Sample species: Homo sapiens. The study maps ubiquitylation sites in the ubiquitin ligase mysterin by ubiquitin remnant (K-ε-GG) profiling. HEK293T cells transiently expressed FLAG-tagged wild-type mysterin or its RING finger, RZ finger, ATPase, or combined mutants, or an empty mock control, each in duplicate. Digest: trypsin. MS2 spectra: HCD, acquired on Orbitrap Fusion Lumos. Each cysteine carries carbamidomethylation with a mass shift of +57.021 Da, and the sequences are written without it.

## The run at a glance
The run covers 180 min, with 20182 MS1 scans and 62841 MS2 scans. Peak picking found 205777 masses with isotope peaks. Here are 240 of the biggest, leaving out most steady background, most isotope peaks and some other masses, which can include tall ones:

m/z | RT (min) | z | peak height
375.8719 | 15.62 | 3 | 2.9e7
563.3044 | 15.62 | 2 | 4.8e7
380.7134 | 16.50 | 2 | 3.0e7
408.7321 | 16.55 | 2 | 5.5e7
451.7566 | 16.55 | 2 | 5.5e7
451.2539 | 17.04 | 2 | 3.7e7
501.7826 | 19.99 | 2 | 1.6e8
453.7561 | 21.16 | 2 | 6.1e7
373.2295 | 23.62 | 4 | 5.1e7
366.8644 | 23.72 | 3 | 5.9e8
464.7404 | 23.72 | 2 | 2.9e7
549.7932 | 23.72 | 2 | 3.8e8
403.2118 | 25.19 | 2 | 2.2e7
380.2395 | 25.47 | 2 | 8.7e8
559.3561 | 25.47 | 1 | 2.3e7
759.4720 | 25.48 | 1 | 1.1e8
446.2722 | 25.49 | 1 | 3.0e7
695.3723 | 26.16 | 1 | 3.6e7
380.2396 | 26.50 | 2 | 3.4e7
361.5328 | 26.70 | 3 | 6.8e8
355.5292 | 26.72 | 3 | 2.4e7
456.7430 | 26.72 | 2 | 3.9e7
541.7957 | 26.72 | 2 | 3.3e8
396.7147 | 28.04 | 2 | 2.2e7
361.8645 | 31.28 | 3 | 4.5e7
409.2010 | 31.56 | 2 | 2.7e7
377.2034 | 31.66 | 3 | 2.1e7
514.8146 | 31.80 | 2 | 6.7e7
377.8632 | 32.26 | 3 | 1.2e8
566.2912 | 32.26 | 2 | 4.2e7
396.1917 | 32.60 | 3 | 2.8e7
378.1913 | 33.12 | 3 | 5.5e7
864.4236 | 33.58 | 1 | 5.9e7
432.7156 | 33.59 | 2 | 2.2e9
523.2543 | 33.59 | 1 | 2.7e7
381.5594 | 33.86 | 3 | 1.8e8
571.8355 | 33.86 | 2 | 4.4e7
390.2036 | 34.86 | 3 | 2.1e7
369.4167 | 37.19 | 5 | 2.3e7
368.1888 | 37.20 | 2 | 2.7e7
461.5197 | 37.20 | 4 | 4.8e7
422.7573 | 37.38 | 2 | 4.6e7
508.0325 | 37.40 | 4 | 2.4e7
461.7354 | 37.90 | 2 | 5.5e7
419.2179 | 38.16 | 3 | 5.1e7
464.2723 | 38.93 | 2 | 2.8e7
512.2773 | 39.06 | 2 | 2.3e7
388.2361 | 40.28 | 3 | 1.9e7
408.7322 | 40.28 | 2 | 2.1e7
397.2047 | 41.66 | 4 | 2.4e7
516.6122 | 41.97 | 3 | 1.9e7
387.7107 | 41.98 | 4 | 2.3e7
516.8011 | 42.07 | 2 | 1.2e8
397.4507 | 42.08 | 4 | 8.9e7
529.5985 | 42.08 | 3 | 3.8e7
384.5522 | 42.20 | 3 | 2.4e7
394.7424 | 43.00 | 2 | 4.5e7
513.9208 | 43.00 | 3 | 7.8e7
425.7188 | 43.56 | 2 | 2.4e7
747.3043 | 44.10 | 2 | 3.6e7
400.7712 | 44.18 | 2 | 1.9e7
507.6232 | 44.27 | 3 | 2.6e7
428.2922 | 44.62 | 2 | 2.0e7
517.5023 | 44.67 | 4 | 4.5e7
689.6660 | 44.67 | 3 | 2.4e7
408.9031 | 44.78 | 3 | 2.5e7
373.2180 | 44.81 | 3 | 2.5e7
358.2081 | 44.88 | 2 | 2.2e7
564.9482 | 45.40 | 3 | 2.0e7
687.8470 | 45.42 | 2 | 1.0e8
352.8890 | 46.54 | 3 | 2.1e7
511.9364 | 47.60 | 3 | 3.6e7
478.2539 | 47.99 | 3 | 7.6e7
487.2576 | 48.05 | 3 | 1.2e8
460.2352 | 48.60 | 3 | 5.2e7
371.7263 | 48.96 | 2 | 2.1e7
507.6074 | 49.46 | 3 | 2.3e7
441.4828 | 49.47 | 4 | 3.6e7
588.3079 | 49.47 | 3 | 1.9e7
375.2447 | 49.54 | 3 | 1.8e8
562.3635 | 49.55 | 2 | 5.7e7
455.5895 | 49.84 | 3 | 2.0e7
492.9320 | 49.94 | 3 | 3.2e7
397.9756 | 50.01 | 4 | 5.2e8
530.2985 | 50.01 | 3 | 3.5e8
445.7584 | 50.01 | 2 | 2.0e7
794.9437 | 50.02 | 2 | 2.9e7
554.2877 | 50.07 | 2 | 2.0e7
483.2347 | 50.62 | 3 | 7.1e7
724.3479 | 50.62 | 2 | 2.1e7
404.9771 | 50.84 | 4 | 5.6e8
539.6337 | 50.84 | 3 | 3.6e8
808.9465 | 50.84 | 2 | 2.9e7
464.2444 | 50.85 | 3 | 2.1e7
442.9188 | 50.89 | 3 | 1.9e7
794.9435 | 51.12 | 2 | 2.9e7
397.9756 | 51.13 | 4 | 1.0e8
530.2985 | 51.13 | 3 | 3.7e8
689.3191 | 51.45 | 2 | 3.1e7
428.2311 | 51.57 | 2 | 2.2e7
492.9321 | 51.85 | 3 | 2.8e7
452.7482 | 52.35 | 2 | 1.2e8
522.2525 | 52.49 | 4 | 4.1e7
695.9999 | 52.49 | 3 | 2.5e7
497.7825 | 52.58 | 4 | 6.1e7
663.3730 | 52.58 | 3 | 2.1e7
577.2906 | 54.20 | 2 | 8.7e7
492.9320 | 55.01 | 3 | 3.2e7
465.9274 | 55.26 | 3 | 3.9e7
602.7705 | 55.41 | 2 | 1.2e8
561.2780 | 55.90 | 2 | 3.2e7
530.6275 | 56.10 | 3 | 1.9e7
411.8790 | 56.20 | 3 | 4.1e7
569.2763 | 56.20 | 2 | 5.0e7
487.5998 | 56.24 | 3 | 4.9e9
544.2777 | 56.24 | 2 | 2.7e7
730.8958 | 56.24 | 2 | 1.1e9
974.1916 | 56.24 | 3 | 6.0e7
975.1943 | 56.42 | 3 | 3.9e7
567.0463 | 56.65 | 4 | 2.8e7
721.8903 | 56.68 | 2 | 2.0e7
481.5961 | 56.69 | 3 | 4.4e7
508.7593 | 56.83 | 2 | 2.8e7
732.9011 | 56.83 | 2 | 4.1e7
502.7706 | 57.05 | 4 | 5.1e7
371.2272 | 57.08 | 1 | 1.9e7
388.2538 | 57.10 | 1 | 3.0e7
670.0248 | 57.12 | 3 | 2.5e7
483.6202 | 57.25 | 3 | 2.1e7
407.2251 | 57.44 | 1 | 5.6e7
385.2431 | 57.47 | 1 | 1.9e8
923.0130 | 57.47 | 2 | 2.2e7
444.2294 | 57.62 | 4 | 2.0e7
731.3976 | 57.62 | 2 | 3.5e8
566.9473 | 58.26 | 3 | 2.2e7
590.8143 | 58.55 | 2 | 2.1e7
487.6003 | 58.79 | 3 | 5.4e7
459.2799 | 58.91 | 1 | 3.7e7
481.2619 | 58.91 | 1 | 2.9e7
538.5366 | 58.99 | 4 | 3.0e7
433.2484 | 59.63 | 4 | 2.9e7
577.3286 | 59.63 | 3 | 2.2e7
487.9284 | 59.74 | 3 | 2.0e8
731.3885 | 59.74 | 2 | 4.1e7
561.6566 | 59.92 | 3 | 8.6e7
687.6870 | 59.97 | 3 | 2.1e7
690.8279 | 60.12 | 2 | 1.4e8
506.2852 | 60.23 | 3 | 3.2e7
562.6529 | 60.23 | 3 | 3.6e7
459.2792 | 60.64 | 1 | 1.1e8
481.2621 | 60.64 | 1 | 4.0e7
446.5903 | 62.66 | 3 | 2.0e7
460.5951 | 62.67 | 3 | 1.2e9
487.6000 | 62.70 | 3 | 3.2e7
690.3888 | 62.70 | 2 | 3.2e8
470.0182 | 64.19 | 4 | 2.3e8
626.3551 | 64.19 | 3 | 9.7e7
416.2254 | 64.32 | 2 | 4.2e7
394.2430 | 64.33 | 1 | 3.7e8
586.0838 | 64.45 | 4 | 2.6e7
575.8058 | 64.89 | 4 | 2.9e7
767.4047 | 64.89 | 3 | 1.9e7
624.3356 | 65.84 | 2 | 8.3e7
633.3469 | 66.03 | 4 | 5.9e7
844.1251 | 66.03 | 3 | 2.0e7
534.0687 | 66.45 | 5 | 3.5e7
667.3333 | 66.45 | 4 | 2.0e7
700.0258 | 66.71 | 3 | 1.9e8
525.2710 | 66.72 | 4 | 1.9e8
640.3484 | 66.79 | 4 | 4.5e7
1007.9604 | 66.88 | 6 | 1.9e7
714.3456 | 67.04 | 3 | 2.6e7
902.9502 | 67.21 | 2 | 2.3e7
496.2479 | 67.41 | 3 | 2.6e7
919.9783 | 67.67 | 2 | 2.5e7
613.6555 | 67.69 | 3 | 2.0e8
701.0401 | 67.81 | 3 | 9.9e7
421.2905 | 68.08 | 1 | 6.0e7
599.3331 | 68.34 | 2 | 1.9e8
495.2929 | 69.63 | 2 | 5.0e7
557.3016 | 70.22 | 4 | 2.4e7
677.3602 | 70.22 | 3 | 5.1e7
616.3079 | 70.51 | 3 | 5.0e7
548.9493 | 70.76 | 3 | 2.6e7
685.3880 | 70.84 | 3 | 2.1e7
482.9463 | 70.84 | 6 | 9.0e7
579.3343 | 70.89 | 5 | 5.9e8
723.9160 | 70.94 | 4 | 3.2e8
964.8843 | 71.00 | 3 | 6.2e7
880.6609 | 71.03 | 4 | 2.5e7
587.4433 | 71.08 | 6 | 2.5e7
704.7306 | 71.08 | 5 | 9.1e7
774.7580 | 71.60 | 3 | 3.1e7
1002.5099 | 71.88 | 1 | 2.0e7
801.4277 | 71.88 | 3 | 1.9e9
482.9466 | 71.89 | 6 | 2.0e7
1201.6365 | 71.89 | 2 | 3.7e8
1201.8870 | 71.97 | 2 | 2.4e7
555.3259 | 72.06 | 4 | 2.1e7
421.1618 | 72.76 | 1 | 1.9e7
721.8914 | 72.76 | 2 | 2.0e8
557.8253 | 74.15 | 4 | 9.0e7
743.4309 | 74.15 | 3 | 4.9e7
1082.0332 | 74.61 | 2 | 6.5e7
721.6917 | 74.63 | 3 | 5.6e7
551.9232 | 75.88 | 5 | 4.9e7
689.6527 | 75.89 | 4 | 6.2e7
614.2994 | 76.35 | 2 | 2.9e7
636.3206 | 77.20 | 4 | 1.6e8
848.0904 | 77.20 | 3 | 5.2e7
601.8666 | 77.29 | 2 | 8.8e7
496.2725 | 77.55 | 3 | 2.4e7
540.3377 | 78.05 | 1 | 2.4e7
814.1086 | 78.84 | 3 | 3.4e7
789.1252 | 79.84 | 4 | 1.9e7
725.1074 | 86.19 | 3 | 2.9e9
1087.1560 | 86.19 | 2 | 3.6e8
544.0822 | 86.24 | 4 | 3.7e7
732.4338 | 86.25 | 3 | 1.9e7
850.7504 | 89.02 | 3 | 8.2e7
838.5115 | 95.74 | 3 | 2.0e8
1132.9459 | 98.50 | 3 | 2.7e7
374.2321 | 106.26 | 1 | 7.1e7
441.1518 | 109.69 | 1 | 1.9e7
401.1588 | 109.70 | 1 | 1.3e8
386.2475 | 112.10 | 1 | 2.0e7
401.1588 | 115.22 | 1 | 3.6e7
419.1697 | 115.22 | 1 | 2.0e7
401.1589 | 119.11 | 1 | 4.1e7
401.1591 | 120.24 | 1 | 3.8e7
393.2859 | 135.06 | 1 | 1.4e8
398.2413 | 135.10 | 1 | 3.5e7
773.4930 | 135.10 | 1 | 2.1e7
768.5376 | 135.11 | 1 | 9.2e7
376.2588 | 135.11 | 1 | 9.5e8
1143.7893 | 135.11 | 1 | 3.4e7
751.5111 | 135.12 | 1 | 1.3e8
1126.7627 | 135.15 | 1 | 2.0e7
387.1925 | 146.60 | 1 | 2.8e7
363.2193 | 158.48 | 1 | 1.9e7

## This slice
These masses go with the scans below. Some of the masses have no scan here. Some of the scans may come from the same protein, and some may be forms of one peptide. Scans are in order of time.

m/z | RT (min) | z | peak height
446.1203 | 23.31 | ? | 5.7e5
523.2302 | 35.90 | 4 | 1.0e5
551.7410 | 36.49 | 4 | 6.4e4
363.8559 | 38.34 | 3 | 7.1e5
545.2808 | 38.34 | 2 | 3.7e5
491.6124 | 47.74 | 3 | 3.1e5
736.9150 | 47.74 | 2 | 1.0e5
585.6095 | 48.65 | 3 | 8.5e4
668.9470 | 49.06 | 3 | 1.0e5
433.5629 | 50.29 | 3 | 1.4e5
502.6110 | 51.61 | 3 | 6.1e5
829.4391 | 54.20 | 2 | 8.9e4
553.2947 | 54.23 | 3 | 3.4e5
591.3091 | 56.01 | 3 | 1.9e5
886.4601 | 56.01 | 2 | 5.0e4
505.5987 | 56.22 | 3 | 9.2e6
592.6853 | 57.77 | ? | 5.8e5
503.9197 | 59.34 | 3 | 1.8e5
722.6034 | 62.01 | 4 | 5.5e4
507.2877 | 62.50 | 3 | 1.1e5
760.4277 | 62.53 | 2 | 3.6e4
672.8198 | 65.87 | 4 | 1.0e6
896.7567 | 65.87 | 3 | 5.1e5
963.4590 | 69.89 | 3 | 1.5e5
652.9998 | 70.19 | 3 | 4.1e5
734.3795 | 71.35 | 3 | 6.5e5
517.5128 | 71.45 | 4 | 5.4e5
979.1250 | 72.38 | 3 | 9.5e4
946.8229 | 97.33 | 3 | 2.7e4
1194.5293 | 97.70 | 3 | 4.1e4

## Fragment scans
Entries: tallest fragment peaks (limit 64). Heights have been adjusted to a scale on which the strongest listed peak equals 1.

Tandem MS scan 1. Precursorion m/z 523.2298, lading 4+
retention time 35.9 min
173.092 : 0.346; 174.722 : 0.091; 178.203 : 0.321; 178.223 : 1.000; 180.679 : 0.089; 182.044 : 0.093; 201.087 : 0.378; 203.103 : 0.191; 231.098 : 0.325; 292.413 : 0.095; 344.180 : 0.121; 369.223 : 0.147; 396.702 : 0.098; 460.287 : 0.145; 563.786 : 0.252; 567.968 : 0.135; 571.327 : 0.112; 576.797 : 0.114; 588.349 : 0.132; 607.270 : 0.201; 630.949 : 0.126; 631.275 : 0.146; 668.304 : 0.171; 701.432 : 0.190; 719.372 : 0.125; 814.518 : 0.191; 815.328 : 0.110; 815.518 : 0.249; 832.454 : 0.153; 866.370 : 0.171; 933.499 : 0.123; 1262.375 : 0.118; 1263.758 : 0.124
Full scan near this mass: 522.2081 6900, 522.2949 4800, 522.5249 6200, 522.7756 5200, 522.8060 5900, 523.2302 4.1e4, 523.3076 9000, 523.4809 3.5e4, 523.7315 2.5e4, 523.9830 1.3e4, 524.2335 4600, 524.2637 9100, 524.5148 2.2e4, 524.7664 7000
Assignment: AEASSGDHPTDTEMKEEQK
ID confidence: 60%
Source protein: Peptidyl-prolyl cis-trans isomerase FKBP4 (FKBP4, Q02790), if the peptide is right
Fragment annotation:
173.092: a(2)
201.087: b(2)
396.702: y(6)^2
668.304: y(11)^2
866.370: y(15)^2

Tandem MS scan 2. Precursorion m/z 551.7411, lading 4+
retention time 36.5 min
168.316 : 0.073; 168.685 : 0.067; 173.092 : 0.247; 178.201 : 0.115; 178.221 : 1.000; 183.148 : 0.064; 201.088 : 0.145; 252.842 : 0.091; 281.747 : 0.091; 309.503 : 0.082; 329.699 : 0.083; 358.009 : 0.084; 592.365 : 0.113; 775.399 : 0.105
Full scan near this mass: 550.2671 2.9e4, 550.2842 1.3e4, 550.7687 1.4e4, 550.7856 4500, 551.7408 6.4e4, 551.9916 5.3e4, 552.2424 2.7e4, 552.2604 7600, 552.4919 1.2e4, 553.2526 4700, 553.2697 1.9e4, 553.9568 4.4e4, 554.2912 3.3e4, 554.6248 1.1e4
Assignment: AEASSGDHPTDTEMK[GG]EEQK
ID confidence: 55%
Source protein: Peptidyl-prolyl cis-trans isomerase FKBP4 (FKBP4, Q02790), if the peptide is right
Fragment annotation:
173.092: a(2)
201.088: b(2)
775.399: y(5)

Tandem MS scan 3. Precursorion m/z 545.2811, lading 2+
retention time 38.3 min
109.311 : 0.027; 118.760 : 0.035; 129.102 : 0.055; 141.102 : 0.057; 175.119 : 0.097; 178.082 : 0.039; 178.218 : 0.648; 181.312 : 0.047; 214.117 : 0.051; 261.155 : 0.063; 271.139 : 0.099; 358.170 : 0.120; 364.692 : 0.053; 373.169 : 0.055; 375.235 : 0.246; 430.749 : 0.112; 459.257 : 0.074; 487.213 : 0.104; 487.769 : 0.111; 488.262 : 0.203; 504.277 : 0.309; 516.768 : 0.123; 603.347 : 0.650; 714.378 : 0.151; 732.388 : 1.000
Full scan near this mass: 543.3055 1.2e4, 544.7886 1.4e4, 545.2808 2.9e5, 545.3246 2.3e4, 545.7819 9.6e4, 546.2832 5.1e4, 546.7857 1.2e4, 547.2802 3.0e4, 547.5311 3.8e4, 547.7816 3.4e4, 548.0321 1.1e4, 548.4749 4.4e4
Assignment: DK[GG]EVESLR
ID confidence: 99%
Source protein: Centrosomal protein of 290 kDa (CEP290, O15078)
Fragment annotation:
175.119: y(1)
358.170: b(2)
375.235: y(3)
487.213: b(3)
487.769: y(7)^2
504.277: y(4)
603.347: y(5)
714.378: y(6)-18
732.388: y(6)

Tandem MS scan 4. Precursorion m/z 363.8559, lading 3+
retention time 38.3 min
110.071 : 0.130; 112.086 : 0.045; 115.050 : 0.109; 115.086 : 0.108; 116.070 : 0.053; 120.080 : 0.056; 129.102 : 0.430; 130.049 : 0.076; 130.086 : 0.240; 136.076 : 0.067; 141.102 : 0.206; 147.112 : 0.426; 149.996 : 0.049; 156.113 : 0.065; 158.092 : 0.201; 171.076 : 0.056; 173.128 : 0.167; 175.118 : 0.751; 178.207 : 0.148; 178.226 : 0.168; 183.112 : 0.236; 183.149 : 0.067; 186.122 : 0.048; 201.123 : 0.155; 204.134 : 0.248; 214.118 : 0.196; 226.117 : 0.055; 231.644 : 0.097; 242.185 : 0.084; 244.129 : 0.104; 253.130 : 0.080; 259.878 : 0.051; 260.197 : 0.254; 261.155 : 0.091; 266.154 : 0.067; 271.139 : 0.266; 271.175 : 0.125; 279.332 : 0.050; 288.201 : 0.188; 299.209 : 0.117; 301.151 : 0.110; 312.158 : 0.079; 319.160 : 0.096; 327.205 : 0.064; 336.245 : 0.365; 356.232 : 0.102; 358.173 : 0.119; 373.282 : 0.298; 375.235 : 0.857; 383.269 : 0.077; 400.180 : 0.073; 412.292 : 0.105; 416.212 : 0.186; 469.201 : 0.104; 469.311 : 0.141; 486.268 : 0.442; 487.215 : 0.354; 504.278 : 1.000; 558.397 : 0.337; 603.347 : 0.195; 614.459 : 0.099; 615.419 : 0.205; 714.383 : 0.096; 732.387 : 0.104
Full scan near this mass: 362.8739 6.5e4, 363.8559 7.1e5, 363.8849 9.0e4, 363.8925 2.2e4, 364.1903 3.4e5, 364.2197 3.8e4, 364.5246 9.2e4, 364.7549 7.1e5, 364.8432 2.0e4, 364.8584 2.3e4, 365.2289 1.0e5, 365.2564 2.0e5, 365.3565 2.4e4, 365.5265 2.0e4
The same neutral mass as scan 3, at another charge and at about the same time. The peaks in common include that scan's b(2), b(3), y(1), y(3), y(4), y(5) and y(6).
Assignment: DK[GG]EVESLR
ID confidence: 99%
Source protein: Centrosomal protein of 290 kDa (CEP290, O15078)
Fragment annotation:
112.086: R-17 immonium
158.092: y(1)-17
171.076: b(2)-17^2
173.128: internal-SL-28
175.118: y(1)
183.112: internal-SL-18
201.123: internal-SL
244.129: y(4)-17^2
271.175: y(2)-17
288.201: y(2)
358.173: b(2)
375.235: y(3)
469.201: b(3)-18
486.268: y(4)-18
487.215: b(3)
504.278: y(4)
603.347: y(5)
714.383: y(6)-18
732.387: y(6)

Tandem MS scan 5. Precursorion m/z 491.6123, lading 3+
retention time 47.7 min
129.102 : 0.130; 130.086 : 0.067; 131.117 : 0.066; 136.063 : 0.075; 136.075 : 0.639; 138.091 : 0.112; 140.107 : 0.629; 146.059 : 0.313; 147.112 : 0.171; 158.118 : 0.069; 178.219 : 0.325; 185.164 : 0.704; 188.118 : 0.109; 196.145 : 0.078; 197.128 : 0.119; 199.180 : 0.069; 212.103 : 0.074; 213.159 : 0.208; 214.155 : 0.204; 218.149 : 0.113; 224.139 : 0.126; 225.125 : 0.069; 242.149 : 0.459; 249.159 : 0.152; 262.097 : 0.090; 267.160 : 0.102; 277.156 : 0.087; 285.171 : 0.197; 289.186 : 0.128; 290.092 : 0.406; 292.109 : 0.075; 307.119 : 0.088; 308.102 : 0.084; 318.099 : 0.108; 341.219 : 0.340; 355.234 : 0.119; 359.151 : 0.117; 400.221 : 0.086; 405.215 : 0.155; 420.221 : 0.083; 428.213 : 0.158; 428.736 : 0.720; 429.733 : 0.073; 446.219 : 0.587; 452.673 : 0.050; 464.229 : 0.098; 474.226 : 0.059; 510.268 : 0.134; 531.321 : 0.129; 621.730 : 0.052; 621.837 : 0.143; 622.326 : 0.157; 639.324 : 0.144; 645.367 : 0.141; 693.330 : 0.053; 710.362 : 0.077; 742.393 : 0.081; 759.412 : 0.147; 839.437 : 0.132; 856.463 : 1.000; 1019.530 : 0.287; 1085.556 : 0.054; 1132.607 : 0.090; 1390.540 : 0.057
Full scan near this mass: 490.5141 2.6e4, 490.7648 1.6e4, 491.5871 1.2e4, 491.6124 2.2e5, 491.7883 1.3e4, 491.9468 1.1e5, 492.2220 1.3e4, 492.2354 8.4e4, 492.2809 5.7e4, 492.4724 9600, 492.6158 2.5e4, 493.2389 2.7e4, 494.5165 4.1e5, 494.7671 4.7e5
Assignment: VLQLYPNNK[GG]AAK
ID confidence: 99%
Source protein: Peptidyl-prolyl cis-trans isomerase FKBP4 (FKBP4, Q02790)
Fragment annotation:
129.102: y(1)-18
130.086: y(1)-17
136.075: Y immonium
147.112: y(1)
185.164: a(2)
212.103: internal-PN
213.159: b(2)
214.155: internal-LQ-28
218.149: y(2)
242.149: internal-LQ
249.159: internal-LY-28
277.156: internal-LY
289.186: y(3)
341.219: b(3)
355.234: internal-LQL
405.215: internal-QLY
420.221: y(7)-17^2
428.736: y(7)^2
510.268: y(8)^2
531.321: y(4)
622.326: y(10)-17^2
639.324: internal-PNNK[GG]A
645.367: y(5)
710.362: internal-PNNK[GG]AA
742.393: y(6)-17
759.412: y(6)
839.437: y(7)-17
856.463: y(7)
1019.530: y(8)
1132.607: y(9)

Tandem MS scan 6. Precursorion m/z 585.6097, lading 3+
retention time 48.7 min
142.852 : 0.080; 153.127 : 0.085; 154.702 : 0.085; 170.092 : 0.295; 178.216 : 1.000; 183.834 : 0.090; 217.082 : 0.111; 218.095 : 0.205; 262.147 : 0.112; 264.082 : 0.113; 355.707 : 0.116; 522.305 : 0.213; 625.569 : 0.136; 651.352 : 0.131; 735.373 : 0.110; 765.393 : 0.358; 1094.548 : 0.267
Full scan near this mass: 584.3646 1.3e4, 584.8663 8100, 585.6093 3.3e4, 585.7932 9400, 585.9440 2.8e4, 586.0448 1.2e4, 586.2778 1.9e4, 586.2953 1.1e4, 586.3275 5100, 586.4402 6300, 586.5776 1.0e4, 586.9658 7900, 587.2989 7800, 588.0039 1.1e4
Assignment: NMSEAQSK[GG]NEFLSR
ID confidence: 90%
Source protein: Centrosomal protein of 290 kDa (CEP290, O15078)
Fragment annotation:
218.095: a(2)
262.147: y(2)
522.305: y(4)
651.352: y(5)
765.393: y(6)
1094.548: y(8)

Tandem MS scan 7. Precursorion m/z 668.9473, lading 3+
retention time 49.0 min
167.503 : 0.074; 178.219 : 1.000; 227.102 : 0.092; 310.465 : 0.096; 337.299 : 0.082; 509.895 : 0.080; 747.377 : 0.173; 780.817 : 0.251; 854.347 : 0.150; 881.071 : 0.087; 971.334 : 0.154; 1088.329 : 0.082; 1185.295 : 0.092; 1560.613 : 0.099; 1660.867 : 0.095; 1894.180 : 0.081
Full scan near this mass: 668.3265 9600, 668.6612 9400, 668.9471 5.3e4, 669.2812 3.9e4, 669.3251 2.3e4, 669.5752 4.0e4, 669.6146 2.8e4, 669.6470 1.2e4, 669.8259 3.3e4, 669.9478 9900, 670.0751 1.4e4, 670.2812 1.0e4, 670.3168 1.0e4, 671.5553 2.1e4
Assignment: APEFPSYK[GG]ECCSQCK
ID confidence: 60%
Source protein: Ubiquitin carboxyl-terminal hydrolase 48 (USP48, Q86UV5), if the peptide is right
Fragment annotation:
780.817: y(11)^2
854.347: y(12)^2
971.334: y(7)
1560.613: y(11)

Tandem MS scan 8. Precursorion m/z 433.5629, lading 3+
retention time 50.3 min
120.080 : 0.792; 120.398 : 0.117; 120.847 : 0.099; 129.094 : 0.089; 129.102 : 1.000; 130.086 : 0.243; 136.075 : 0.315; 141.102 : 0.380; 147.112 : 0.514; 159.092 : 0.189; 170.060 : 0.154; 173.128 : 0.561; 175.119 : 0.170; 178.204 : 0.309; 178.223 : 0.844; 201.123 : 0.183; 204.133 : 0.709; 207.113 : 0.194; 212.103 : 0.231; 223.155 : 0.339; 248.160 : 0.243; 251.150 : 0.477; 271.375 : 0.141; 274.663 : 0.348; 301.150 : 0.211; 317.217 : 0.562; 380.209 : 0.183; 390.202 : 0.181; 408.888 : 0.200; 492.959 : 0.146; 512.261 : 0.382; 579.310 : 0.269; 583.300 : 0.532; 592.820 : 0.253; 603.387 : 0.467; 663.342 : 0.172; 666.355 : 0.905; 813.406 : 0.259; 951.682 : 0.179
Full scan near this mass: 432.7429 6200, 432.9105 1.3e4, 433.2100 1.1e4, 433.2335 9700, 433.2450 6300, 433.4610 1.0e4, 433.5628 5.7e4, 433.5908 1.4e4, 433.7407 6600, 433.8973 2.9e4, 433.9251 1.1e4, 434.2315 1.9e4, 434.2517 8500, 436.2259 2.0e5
Assignment: K[GG]DKFSFDLGK
ID confidence: 55%
Other contenders: KDK[GG]FSFDLGK (45%)
Source protein: Peptidyl-prolyl cis-trans isomerase FKBP4 (FKBP4, Q02790)
Fragment annotation for the leading candidate:
120.080: F immonium
129.102: y(1)-18
130.086: y(1)-17
147.112: y(1)
204.133: y(2)
317.217: y(3)
579.310: y(5)
813.406: y(7)

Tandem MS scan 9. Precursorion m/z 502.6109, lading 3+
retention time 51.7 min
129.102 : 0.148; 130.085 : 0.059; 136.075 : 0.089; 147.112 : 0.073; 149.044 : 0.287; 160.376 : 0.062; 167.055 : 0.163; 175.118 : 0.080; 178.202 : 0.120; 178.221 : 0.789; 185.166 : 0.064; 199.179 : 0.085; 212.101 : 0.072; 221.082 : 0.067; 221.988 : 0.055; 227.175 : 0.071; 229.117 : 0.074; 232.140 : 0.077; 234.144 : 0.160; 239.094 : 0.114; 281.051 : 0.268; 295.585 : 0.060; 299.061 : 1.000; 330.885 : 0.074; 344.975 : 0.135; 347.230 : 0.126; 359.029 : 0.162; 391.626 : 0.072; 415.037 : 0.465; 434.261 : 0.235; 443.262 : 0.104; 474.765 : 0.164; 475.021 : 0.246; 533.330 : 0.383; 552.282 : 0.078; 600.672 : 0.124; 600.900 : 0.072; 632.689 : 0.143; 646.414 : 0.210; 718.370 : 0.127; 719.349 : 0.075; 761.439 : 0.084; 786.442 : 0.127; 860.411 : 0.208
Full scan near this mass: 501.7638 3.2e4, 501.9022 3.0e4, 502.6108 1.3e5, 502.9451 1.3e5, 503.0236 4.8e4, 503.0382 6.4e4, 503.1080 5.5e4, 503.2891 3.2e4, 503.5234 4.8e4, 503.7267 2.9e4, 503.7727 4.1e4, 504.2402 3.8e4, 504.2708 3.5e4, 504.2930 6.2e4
Assignment: K[GG]SITNSDIVSISK
ID confidence: 99%
Source protein: Centrosomal protein of 290 kDa (CEP290, O15078)
Fragment annotation:
129.102: y(1)-18
130.085: y(1)-17
147.112: y(1)
234.144: y(2)
347.230: y(3)
434.261: y(4)
443.262: b(3)
533.330: y(5)
646.414: y(6)
761.439: y(7)
860.411: b(7)

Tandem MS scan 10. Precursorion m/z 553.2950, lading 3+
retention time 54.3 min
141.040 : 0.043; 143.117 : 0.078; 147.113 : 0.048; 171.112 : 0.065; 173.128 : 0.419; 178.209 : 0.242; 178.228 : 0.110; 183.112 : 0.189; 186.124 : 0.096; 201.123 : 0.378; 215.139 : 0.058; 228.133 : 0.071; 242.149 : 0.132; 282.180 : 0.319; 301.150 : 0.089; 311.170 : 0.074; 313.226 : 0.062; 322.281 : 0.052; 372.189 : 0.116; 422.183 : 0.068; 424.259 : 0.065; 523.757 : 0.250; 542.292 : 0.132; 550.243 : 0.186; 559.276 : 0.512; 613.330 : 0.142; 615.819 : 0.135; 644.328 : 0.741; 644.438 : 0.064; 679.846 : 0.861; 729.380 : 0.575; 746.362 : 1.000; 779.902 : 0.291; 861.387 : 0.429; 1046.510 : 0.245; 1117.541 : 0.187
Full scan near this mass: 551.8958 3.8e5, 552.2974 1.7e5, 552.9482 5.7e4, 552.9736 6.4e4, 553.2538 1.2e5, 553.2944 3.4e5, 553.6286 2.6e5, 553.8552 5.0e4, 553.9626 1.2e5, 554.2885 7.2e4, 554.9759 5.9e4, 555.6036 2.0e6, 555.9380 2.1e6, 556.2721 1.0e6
Assignment: VTVAGLAGKDPVQCSR
ID confidence: 99%
Source protein: Parkinson disease protein 7 (PARK7, Q99497)
Fragment annotation:
143.117: internal-VA-28
171.112: internal-VA
173.128: a(2)
183.112: b(2)-18
186.124: internal-GK
201.123: b(2)
228.133: internal-VQ
242.149: internal-AGL
282.180: b(3)-18
301.150: internal-GKD
372.189: internal-AGKD
422.183: y(3)
523.757: y(9)^2
550.243: y(4)
559.276: y(10)^2
615.819: y(11)^2
644.328: y(12)^2
679.846: y(13)^2
729.380: y(14)^2
746.362: y(6)
779.902: y(15)^2
861.387: y(7)
1046.510: y(9)
1117.541: y(10)

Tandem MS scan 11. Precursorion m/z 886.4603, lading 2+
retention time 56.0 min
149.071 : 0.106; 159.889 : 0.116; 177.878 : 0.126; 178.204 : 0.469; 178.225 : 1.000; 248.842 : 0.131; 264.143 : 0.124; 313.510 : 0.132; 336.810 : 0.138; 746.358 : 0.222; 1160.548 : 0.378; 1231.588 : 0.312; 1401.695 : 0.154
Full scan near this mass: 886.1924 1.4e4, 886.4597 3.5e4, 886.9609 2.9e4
Relative to scan 10, this peptide measures about 114.04 Da heavier. Recurring here: that scan's y(6). Shifted by that mass: that scan's y(9) to 1160.548, y(10) to 1231.588.
Assignment: VTVAGLAGK[GG]DPVQCSR
ID confidence: 90%
Source protein: Parkinson disease protein 7 (PARK7, Q99497)
Fragment annotation:
746.358: y(6)
1160.548: y(9)
1231.588: y(10)
1401.695: y(12)

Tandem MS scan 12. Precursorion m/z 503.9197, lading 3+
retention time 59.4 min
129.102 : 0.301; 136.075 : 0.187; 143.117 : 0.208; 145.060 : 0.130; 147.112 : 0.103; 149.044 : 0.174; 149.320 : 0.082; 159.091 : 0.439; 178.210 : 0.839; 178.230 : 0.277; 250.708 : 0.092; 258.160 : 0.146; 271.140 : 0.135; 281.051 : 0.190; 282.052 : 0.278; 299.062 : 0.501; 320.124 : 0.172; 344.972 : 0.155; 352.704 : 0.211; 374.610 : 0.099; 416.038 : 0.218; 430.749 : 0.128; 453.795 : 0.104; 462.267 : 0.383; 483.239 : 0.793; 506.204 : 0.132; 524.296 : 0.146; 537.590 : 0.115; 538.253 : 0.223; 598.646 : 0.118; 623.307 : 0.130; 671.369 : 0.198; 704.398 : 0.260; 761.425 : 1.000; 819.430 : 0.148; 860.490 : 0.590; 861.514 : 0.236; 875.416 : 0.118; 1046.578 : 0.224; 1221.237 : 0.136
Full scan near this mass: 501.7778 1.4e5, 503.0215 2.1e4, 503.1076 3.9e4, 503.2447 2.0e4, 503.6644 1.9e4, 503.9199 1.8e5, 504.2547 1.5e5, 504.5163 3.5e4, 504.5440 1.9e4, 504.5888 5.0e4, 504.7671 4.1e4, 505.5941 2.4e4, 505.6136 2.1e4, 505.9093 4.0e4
Assignment: GSDGFWVGK[GG]SSLR
ID confidence: 99%
Source protein: Ubiquitin carboxyl-terminal hydrolase 48 (USP48, Q86UV5)
Fragment annotation:
145.060: b(2)
159.091: W immonium
320.124: internal-DGF
352.704: y(5)^2
430.749: y(7)^2
462.267: y(4)
506.204: internal-DGFW
704.398: y(5)
761.425: y(6)
860.490: y(7)
1046.578: y(8)

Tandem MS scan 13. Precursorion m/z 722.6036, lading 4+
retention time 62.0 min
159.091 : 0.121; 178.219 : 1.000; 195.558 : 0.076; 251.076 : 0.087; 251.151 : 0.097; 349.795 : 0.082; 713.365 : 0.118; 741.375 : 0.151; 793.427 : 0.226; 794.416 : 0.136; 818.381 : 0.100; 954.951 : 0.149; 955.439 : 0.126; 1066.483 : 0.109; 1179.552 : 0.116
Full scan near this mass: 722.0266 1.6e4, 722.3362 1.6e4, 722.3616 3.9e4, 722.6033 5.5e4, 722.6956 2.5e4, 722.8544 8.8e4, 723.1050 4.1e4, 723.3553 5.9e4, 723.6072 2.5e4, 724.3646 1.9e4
Assignment: LHTIEQAWEQETK[GG]LGNESSMDKAK
ID confidence: 55%
Source protein: Centrosomal protein of 290 kDa (CEP290, O15078), if the peptide is right
Fragment annotation:
159.091: W immonium
251.151: b(2)
793.427: b(7)
954.951: y(16)^2
1066.483: y(10)
1179.552: y(11)

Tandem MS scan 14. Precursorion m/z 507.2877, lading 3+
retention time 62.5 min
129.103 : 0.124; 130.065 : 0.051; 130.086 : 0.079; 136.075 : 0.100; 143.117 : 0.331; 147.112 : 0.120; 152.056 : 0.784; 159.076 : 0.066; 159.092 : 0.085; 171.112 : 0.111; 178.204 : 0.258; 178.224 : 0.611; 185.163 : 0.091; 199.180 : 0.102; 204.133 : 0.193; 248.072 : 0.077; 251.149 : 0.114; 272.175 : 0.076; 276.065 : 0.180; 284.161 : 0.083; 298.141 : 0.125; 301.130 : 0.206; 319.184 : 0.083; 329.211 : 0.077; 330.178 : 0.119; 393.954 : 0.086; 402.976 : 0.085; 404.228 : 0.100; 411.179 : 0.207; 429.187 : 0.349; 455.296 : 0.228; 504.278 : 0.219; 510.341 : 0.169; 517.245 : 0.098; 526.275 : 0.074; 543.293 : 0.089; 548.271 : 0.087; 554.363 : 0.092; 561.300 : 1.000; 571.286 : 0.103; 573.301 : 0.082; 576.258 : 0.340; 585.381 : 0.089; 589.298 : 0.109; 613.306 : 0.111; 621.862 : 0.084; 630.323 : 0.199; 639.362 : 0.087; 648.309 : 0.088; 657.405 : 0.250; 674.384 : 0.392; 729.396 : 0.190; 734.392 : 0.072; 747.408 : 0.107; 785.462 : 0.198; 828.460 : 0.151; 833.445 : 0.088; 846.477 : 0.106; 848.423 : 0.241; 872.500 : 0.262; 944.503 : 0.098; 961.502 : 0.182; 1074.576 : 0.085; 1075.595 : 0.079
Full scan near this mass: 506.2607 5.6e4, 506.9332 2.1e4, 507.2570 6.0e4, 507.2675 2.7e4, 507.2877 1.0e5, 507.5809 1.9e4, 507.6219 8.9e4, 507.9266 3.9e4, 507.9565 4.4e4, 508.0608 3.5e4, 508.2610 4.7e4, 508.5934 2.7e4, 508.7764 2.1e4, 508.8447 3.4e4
Assignment: EYK[GG]LVVLGSGGVGK
ID confidence: 90%
Source protein: Ras-related protein Rap-1b (RAP1B, P61224) (or a close relative)
Fragment annotation:
129.103: y(1)-18
130.086: y(1)-17
136.075: Y immonium
147.112: y(1)
204.133: y(2)
455.296: internal-K[GG]LV
504.278: y(6)
517.245: b(3)-18
543.293: y(7)-18
554.363: internal-K[GG]LVV
561.300: y(7)
630.323: b(4)-18
674.384: y(8)
729.396: b(5)-18
747.408: b(5)
828.460: b(6)-18
846.477: b(6)
Probably co-isolated: HYQFASGAFLHIK, 3+, precursor 506.93. Ions: b(2) 301.130, b(3) 429.187, y(4) 510.341, b(4) 576.258, y(5) 657.405, y(8) 872.500

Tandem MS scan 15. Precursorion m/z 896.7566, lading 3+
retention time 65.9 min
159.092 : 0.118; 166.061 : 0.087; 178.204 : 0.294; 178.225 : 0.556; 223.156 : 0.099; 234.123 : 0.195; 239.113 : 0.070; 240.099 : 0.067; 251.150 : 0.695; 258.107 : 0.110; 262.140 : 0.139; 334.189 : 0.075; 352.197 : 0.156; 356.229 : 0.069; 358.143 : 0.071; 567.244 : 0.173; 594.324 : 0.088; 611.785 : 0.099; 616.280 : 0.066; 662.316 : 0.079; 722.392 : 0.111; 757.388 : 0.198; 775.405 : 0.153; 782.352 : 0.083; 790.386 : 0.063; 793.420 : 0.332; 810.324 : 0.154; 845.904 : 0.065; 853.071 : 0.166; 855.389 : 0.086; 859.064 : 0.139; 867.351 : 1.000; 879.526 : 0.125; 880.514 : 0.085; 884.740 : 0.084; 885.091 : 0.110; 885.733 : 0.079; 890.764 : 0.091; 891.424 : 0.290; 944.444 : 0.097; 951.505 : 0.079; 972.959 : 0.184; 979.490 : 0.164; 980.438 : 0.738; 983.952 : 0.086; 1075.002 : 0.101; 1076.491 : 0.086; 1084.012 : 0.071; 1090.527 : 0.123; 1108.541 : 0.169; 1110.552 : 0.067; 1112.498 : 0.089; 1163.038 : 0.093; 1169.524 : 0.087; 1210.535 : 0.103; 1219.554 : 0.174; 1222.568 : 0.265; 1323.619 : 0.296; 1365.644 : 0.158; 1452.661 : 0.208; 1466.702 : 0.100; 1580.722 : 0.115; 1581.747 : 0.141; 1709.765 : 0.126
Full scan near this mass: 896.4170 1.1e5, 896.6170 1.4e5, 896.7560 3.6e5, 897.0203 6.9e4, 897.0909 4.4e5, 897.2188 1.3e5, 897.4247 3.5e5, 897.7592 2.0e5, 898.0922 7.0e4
Assignment: LHTIEQAWEQETK[GG]LGNESSMDK
ID confidence: 99%
Source protein: Centrosomal protein of 290 kDa (CEP290, O15078)
Fragment annotation:
159.092: W immonium
223.156: a(2)
239.113: internal-HT
240.099: internal-EQ-18
251.150: b(2)
258.107: internal-EQ
262.140: y(2)
334.189: b(3)-18
352.197: b(3)
356.229: internal-K[GG]L
567.244: y(5)
594.324: b(5)
611.785: y(10)^2
662.316: y(11)^2
775.405: b(7)-18
782.352: y(13)-17^2
793.420: b(7)
810.324: y(7)
845.904: b(13)-18^2
855.389: y(14)^2
859.064: y(21)^3
867.351: y(8)
951.505: a(8)
979.490: b(8)
980.438: y(9)
983.952: y(16)^2
1090.527: b(9)-18
1108.541: b(9)
1112.498: y(18)^2
1219.554: y(20)^2
1222.568: y(10)
1323.619: y(11)
1365.644: b(11)
1452.661: y(12)
1466.702: b(12)
1580.722: y(13)
1709.765: y(14)

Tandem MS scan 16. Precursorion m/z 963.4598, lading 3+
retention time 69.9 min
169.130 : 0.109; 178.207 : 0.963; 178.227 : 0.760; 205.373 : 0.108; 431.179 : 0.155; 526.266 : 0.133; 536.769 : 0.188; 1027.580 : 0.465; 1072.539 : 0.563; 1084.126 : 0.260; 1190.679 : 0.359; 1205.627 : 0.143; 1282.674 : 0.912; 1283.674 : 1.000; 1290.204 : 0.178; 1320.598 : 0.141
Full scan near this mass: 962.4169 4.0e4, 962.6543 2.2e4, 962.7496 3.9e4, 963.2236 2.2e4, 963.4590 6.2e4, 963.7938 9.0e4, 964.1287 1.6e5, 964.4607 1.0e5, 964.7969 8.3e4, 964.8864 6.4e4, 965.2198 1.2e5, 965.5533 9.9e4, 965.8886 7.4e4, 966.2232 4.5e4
Assignment: TAEEMK[GG]ATESGAQSAPLPMEGVDISPK
ID confidence: 60%
Source protein: Peptidyl-prolyl cis-trans isomerase FKBP4 (FKBP4, Q02790), if the peptide is right
Fragment annotation:
431.179: b(4)
536.769: y(10)^2
1072.539: y(10)
1282.674: y(12)
1283.674: y(12)+i

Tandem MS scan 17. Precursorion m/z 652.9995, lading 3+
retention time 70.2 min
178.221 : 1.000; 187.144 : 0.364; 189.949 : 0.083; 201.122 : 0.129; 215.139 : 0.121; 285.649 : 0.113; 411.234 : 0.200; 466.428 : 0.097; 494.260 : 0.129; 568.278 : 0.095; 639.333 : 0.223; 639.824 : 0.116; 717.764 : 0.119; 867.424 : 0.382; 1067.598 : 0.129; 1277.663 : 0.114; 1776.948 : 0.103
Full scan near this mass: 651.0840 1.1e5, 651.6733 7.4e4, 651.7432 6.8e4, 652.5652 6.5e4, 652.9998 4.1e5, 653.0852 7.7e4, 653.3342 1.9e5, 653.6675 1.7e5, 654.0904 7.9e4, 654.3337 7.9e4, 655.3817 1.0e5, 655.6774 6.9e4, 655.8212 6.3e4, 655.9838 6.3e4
Assignment: LQQYFPK[GG]APEFPSYK
ID confidence: 60%
Source protein: Ubiquitin carboxyl-terminal hydrolase 48 (USP48, Q86UV5), if the peptide is right
Fragment annotation:
411.234: internal-PK[GG]A
494.260: y(4)
639.333: y(10)^2
867.424: y(7)
1277.663: y(10)

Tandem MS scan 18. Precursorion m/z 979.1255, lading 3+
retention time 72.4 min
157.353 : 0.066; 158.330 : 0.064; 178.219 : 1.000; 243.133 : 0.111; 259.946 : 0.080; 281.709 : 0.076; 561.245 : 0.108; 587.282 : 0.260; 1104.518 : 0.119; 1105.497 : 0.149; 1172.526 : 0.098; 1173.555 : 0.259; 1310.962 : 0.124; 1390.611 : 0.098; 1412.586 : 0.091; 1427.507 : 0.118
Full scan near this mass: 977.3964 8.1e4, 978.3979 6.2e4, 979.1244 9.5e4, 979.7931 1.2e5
Assignment: IEVGDVNPSETQYISEPK[GG]LCPECR with an M+1 precursor
ID confidence: 60%
Source protein: Ubiquitin carboxyl-terminal hydrolase 48 (USP48, Q86UV5), if the peptide is right
Fragment annotation:
243.133: b(2)
561.245: y(4)
587.282: y(8)^2
1104.518: y(17)^2
1173.555: y(8)

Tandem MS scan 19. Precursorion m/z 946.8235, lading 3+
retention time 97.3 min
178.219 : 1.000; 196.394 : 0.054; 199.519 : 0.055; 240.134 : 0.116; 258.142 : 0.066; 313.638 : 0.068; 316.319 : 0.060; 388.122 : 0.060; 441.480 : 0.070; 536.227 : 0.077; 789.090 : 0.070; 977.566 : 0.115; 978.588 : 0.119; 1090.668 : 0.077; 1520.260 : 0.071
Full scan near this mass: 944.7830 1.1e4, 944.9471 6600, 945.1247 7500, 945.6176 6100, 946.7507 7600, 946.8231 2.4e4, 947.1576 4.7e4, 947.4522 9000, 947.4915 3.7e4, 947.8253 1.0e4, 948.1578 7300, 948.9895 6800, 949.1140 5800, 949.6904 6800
Assignment: GSLLGCSIDITSAADSEAITFQK[GG]LVK
ID confidence: 55%
Source protein: Calpain-2 catalytic subunit (CAPN2, P17655), if the peptide is right
Fragment annotation:
240.134: b(3)-18
258.142: b(3)
977.566: y(7)
1090.668: y(8)

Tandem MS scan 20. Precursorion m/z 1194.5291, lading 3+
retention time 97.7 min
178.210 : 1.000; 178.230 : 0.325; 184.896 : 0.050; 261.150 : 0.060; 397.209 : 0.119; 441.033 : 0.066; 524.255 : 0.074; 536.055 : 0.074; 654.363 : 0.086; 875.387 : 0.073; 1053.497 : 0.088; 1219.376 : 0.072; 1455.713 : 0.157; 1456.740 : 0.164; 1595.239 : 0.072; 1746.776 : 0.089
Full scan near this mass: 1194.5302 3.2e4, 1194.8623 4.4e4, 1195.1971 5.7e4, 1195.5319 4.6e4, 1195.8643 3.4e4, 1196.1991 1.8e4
Assignment: ADEPIADYAAMDDVMQVCMPEEGFK[GG]GTGLLGH
ID confidence: 60%
Source protein: Ubiquitin carboxyl-terminal hydrolase 48 (USP48, Q86UV5), if the peptide is right
Fragment annotation:
654.363: y(7)
875.387: b(8)
1455.713: y(13)
1746.776: y(15)

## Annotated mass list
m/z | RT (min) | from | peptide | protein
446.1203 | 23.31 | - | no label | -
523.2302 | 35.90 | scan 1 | AEASSGDHPTDTEMKEEQK (uncertain) | FKBP4, if the peptide is right
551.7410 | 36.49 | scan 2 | AEASSGDHPTDTEMK[GG]EEQK (uncertain) | FKBP4, if the peptide is right
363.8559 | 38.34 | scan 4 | DK[GG]EVESLR | CEP290
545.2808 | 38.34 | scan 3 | DK[GG]EVESLR | CEP290
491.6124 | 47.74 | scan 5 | VLQLYPNNK[GG]AAK | FKBP4
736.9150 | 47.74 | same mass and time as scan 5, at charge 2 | VLQLYPNNK[GG]AAK | FKBP4
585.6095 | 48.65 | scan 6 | NMSEAQSK[GG]NEFLSR | CEP290
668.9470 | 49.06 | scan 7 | APEFPSYK[GG]ECCSQCK (uncertain) | USP48, if the peptide is right
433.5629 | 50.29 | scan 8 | K[GG]DKFSFDLGK (site uncertain) | FKBP4
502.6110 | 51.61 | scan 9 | K[GG]SITNSDIVSISK | CEP290
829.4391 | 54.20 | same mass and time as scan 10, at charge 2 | VTVAGLAGKDPVQCSR | PARK7
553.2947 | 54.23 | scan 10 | VTVAGLAGKDPVQCSR | PARK7
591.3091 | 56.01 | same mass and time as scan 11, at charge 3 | VTVAGLAGK[GG]DPVQCSR | PARK7
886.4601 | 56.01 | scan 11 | VTVAGLAGK[GG]DPVQCSR | PARK7
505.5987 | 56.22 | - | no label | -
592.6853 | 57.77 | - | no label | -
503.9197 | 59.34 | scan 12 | GSDGFWVGK[GG]SSLR | USP48
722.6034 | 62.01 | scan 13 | LHTIEQAWEQETK[GG]LGNESSMDKAK (uncertain) | CEP290, if the peptide is right
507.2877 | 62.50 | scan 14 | EYK[GG]LVVLGSGGVGK | RAP1B (or a close relative)
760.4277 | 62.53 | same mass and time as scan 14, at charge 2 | EYK[GG]LVVLGSGGVGK | RAP1B (or a close relative)
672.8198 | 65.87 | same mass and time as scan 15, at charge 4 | LHTIEQAWEQETK[GG]LGNESSMDK | CEP290
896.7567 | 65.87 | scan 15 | LHTIEQAWEQETK[GG]LGNESSMDK | CEP290
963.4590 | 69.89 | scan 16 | TAEEMK[GG]ATESGAQSAPLPMEGVDISPK (uncertain) | FKBP4, if the peptide is right
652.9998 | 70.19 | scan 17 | LQQYFPK[GG]APEFPSYK (uncertain) | USP48, if the peptide is right
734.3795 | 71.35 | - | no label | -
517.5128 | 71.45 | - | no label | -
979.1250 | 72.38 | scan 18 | IEVGDVNPSETQYISEPK[GG]LCPECR with an M+1 precursor (uncertain) | USP48, if the peptide is right
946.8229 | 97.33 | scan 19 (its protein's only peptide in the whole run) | GSLLGCSIDITSAADSEAITFQK[GG]LVK (uncertain) | CAPN2, if the peptide is right (rests on one peptide)
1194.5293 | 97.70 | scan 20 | ADEPIADYAAMDDVMQVCMPEEGFK[GG]GTGLLGH (uncertain) | USP48, if the peptide is right

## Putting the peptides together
- Scans 3, 4, 6, 9 and 15: 4 peptides of Centrosomal protein of 290 kDa (CEP290, O15078). These scans cover residues 601-614, 1021-1042, 1045-1057 and 1177-1184 of its 2479 residues. Scan 13 may belong here too.
- Scans 5 and 8: 2 peptides of Peptidyl-prolyl cis-trans isomerase FKBP4 (FKBP4, Q02790). These scans cover residues 74-83 and 379-390 of its 459 residues. Scans 1, 2 and 16 may belong here too.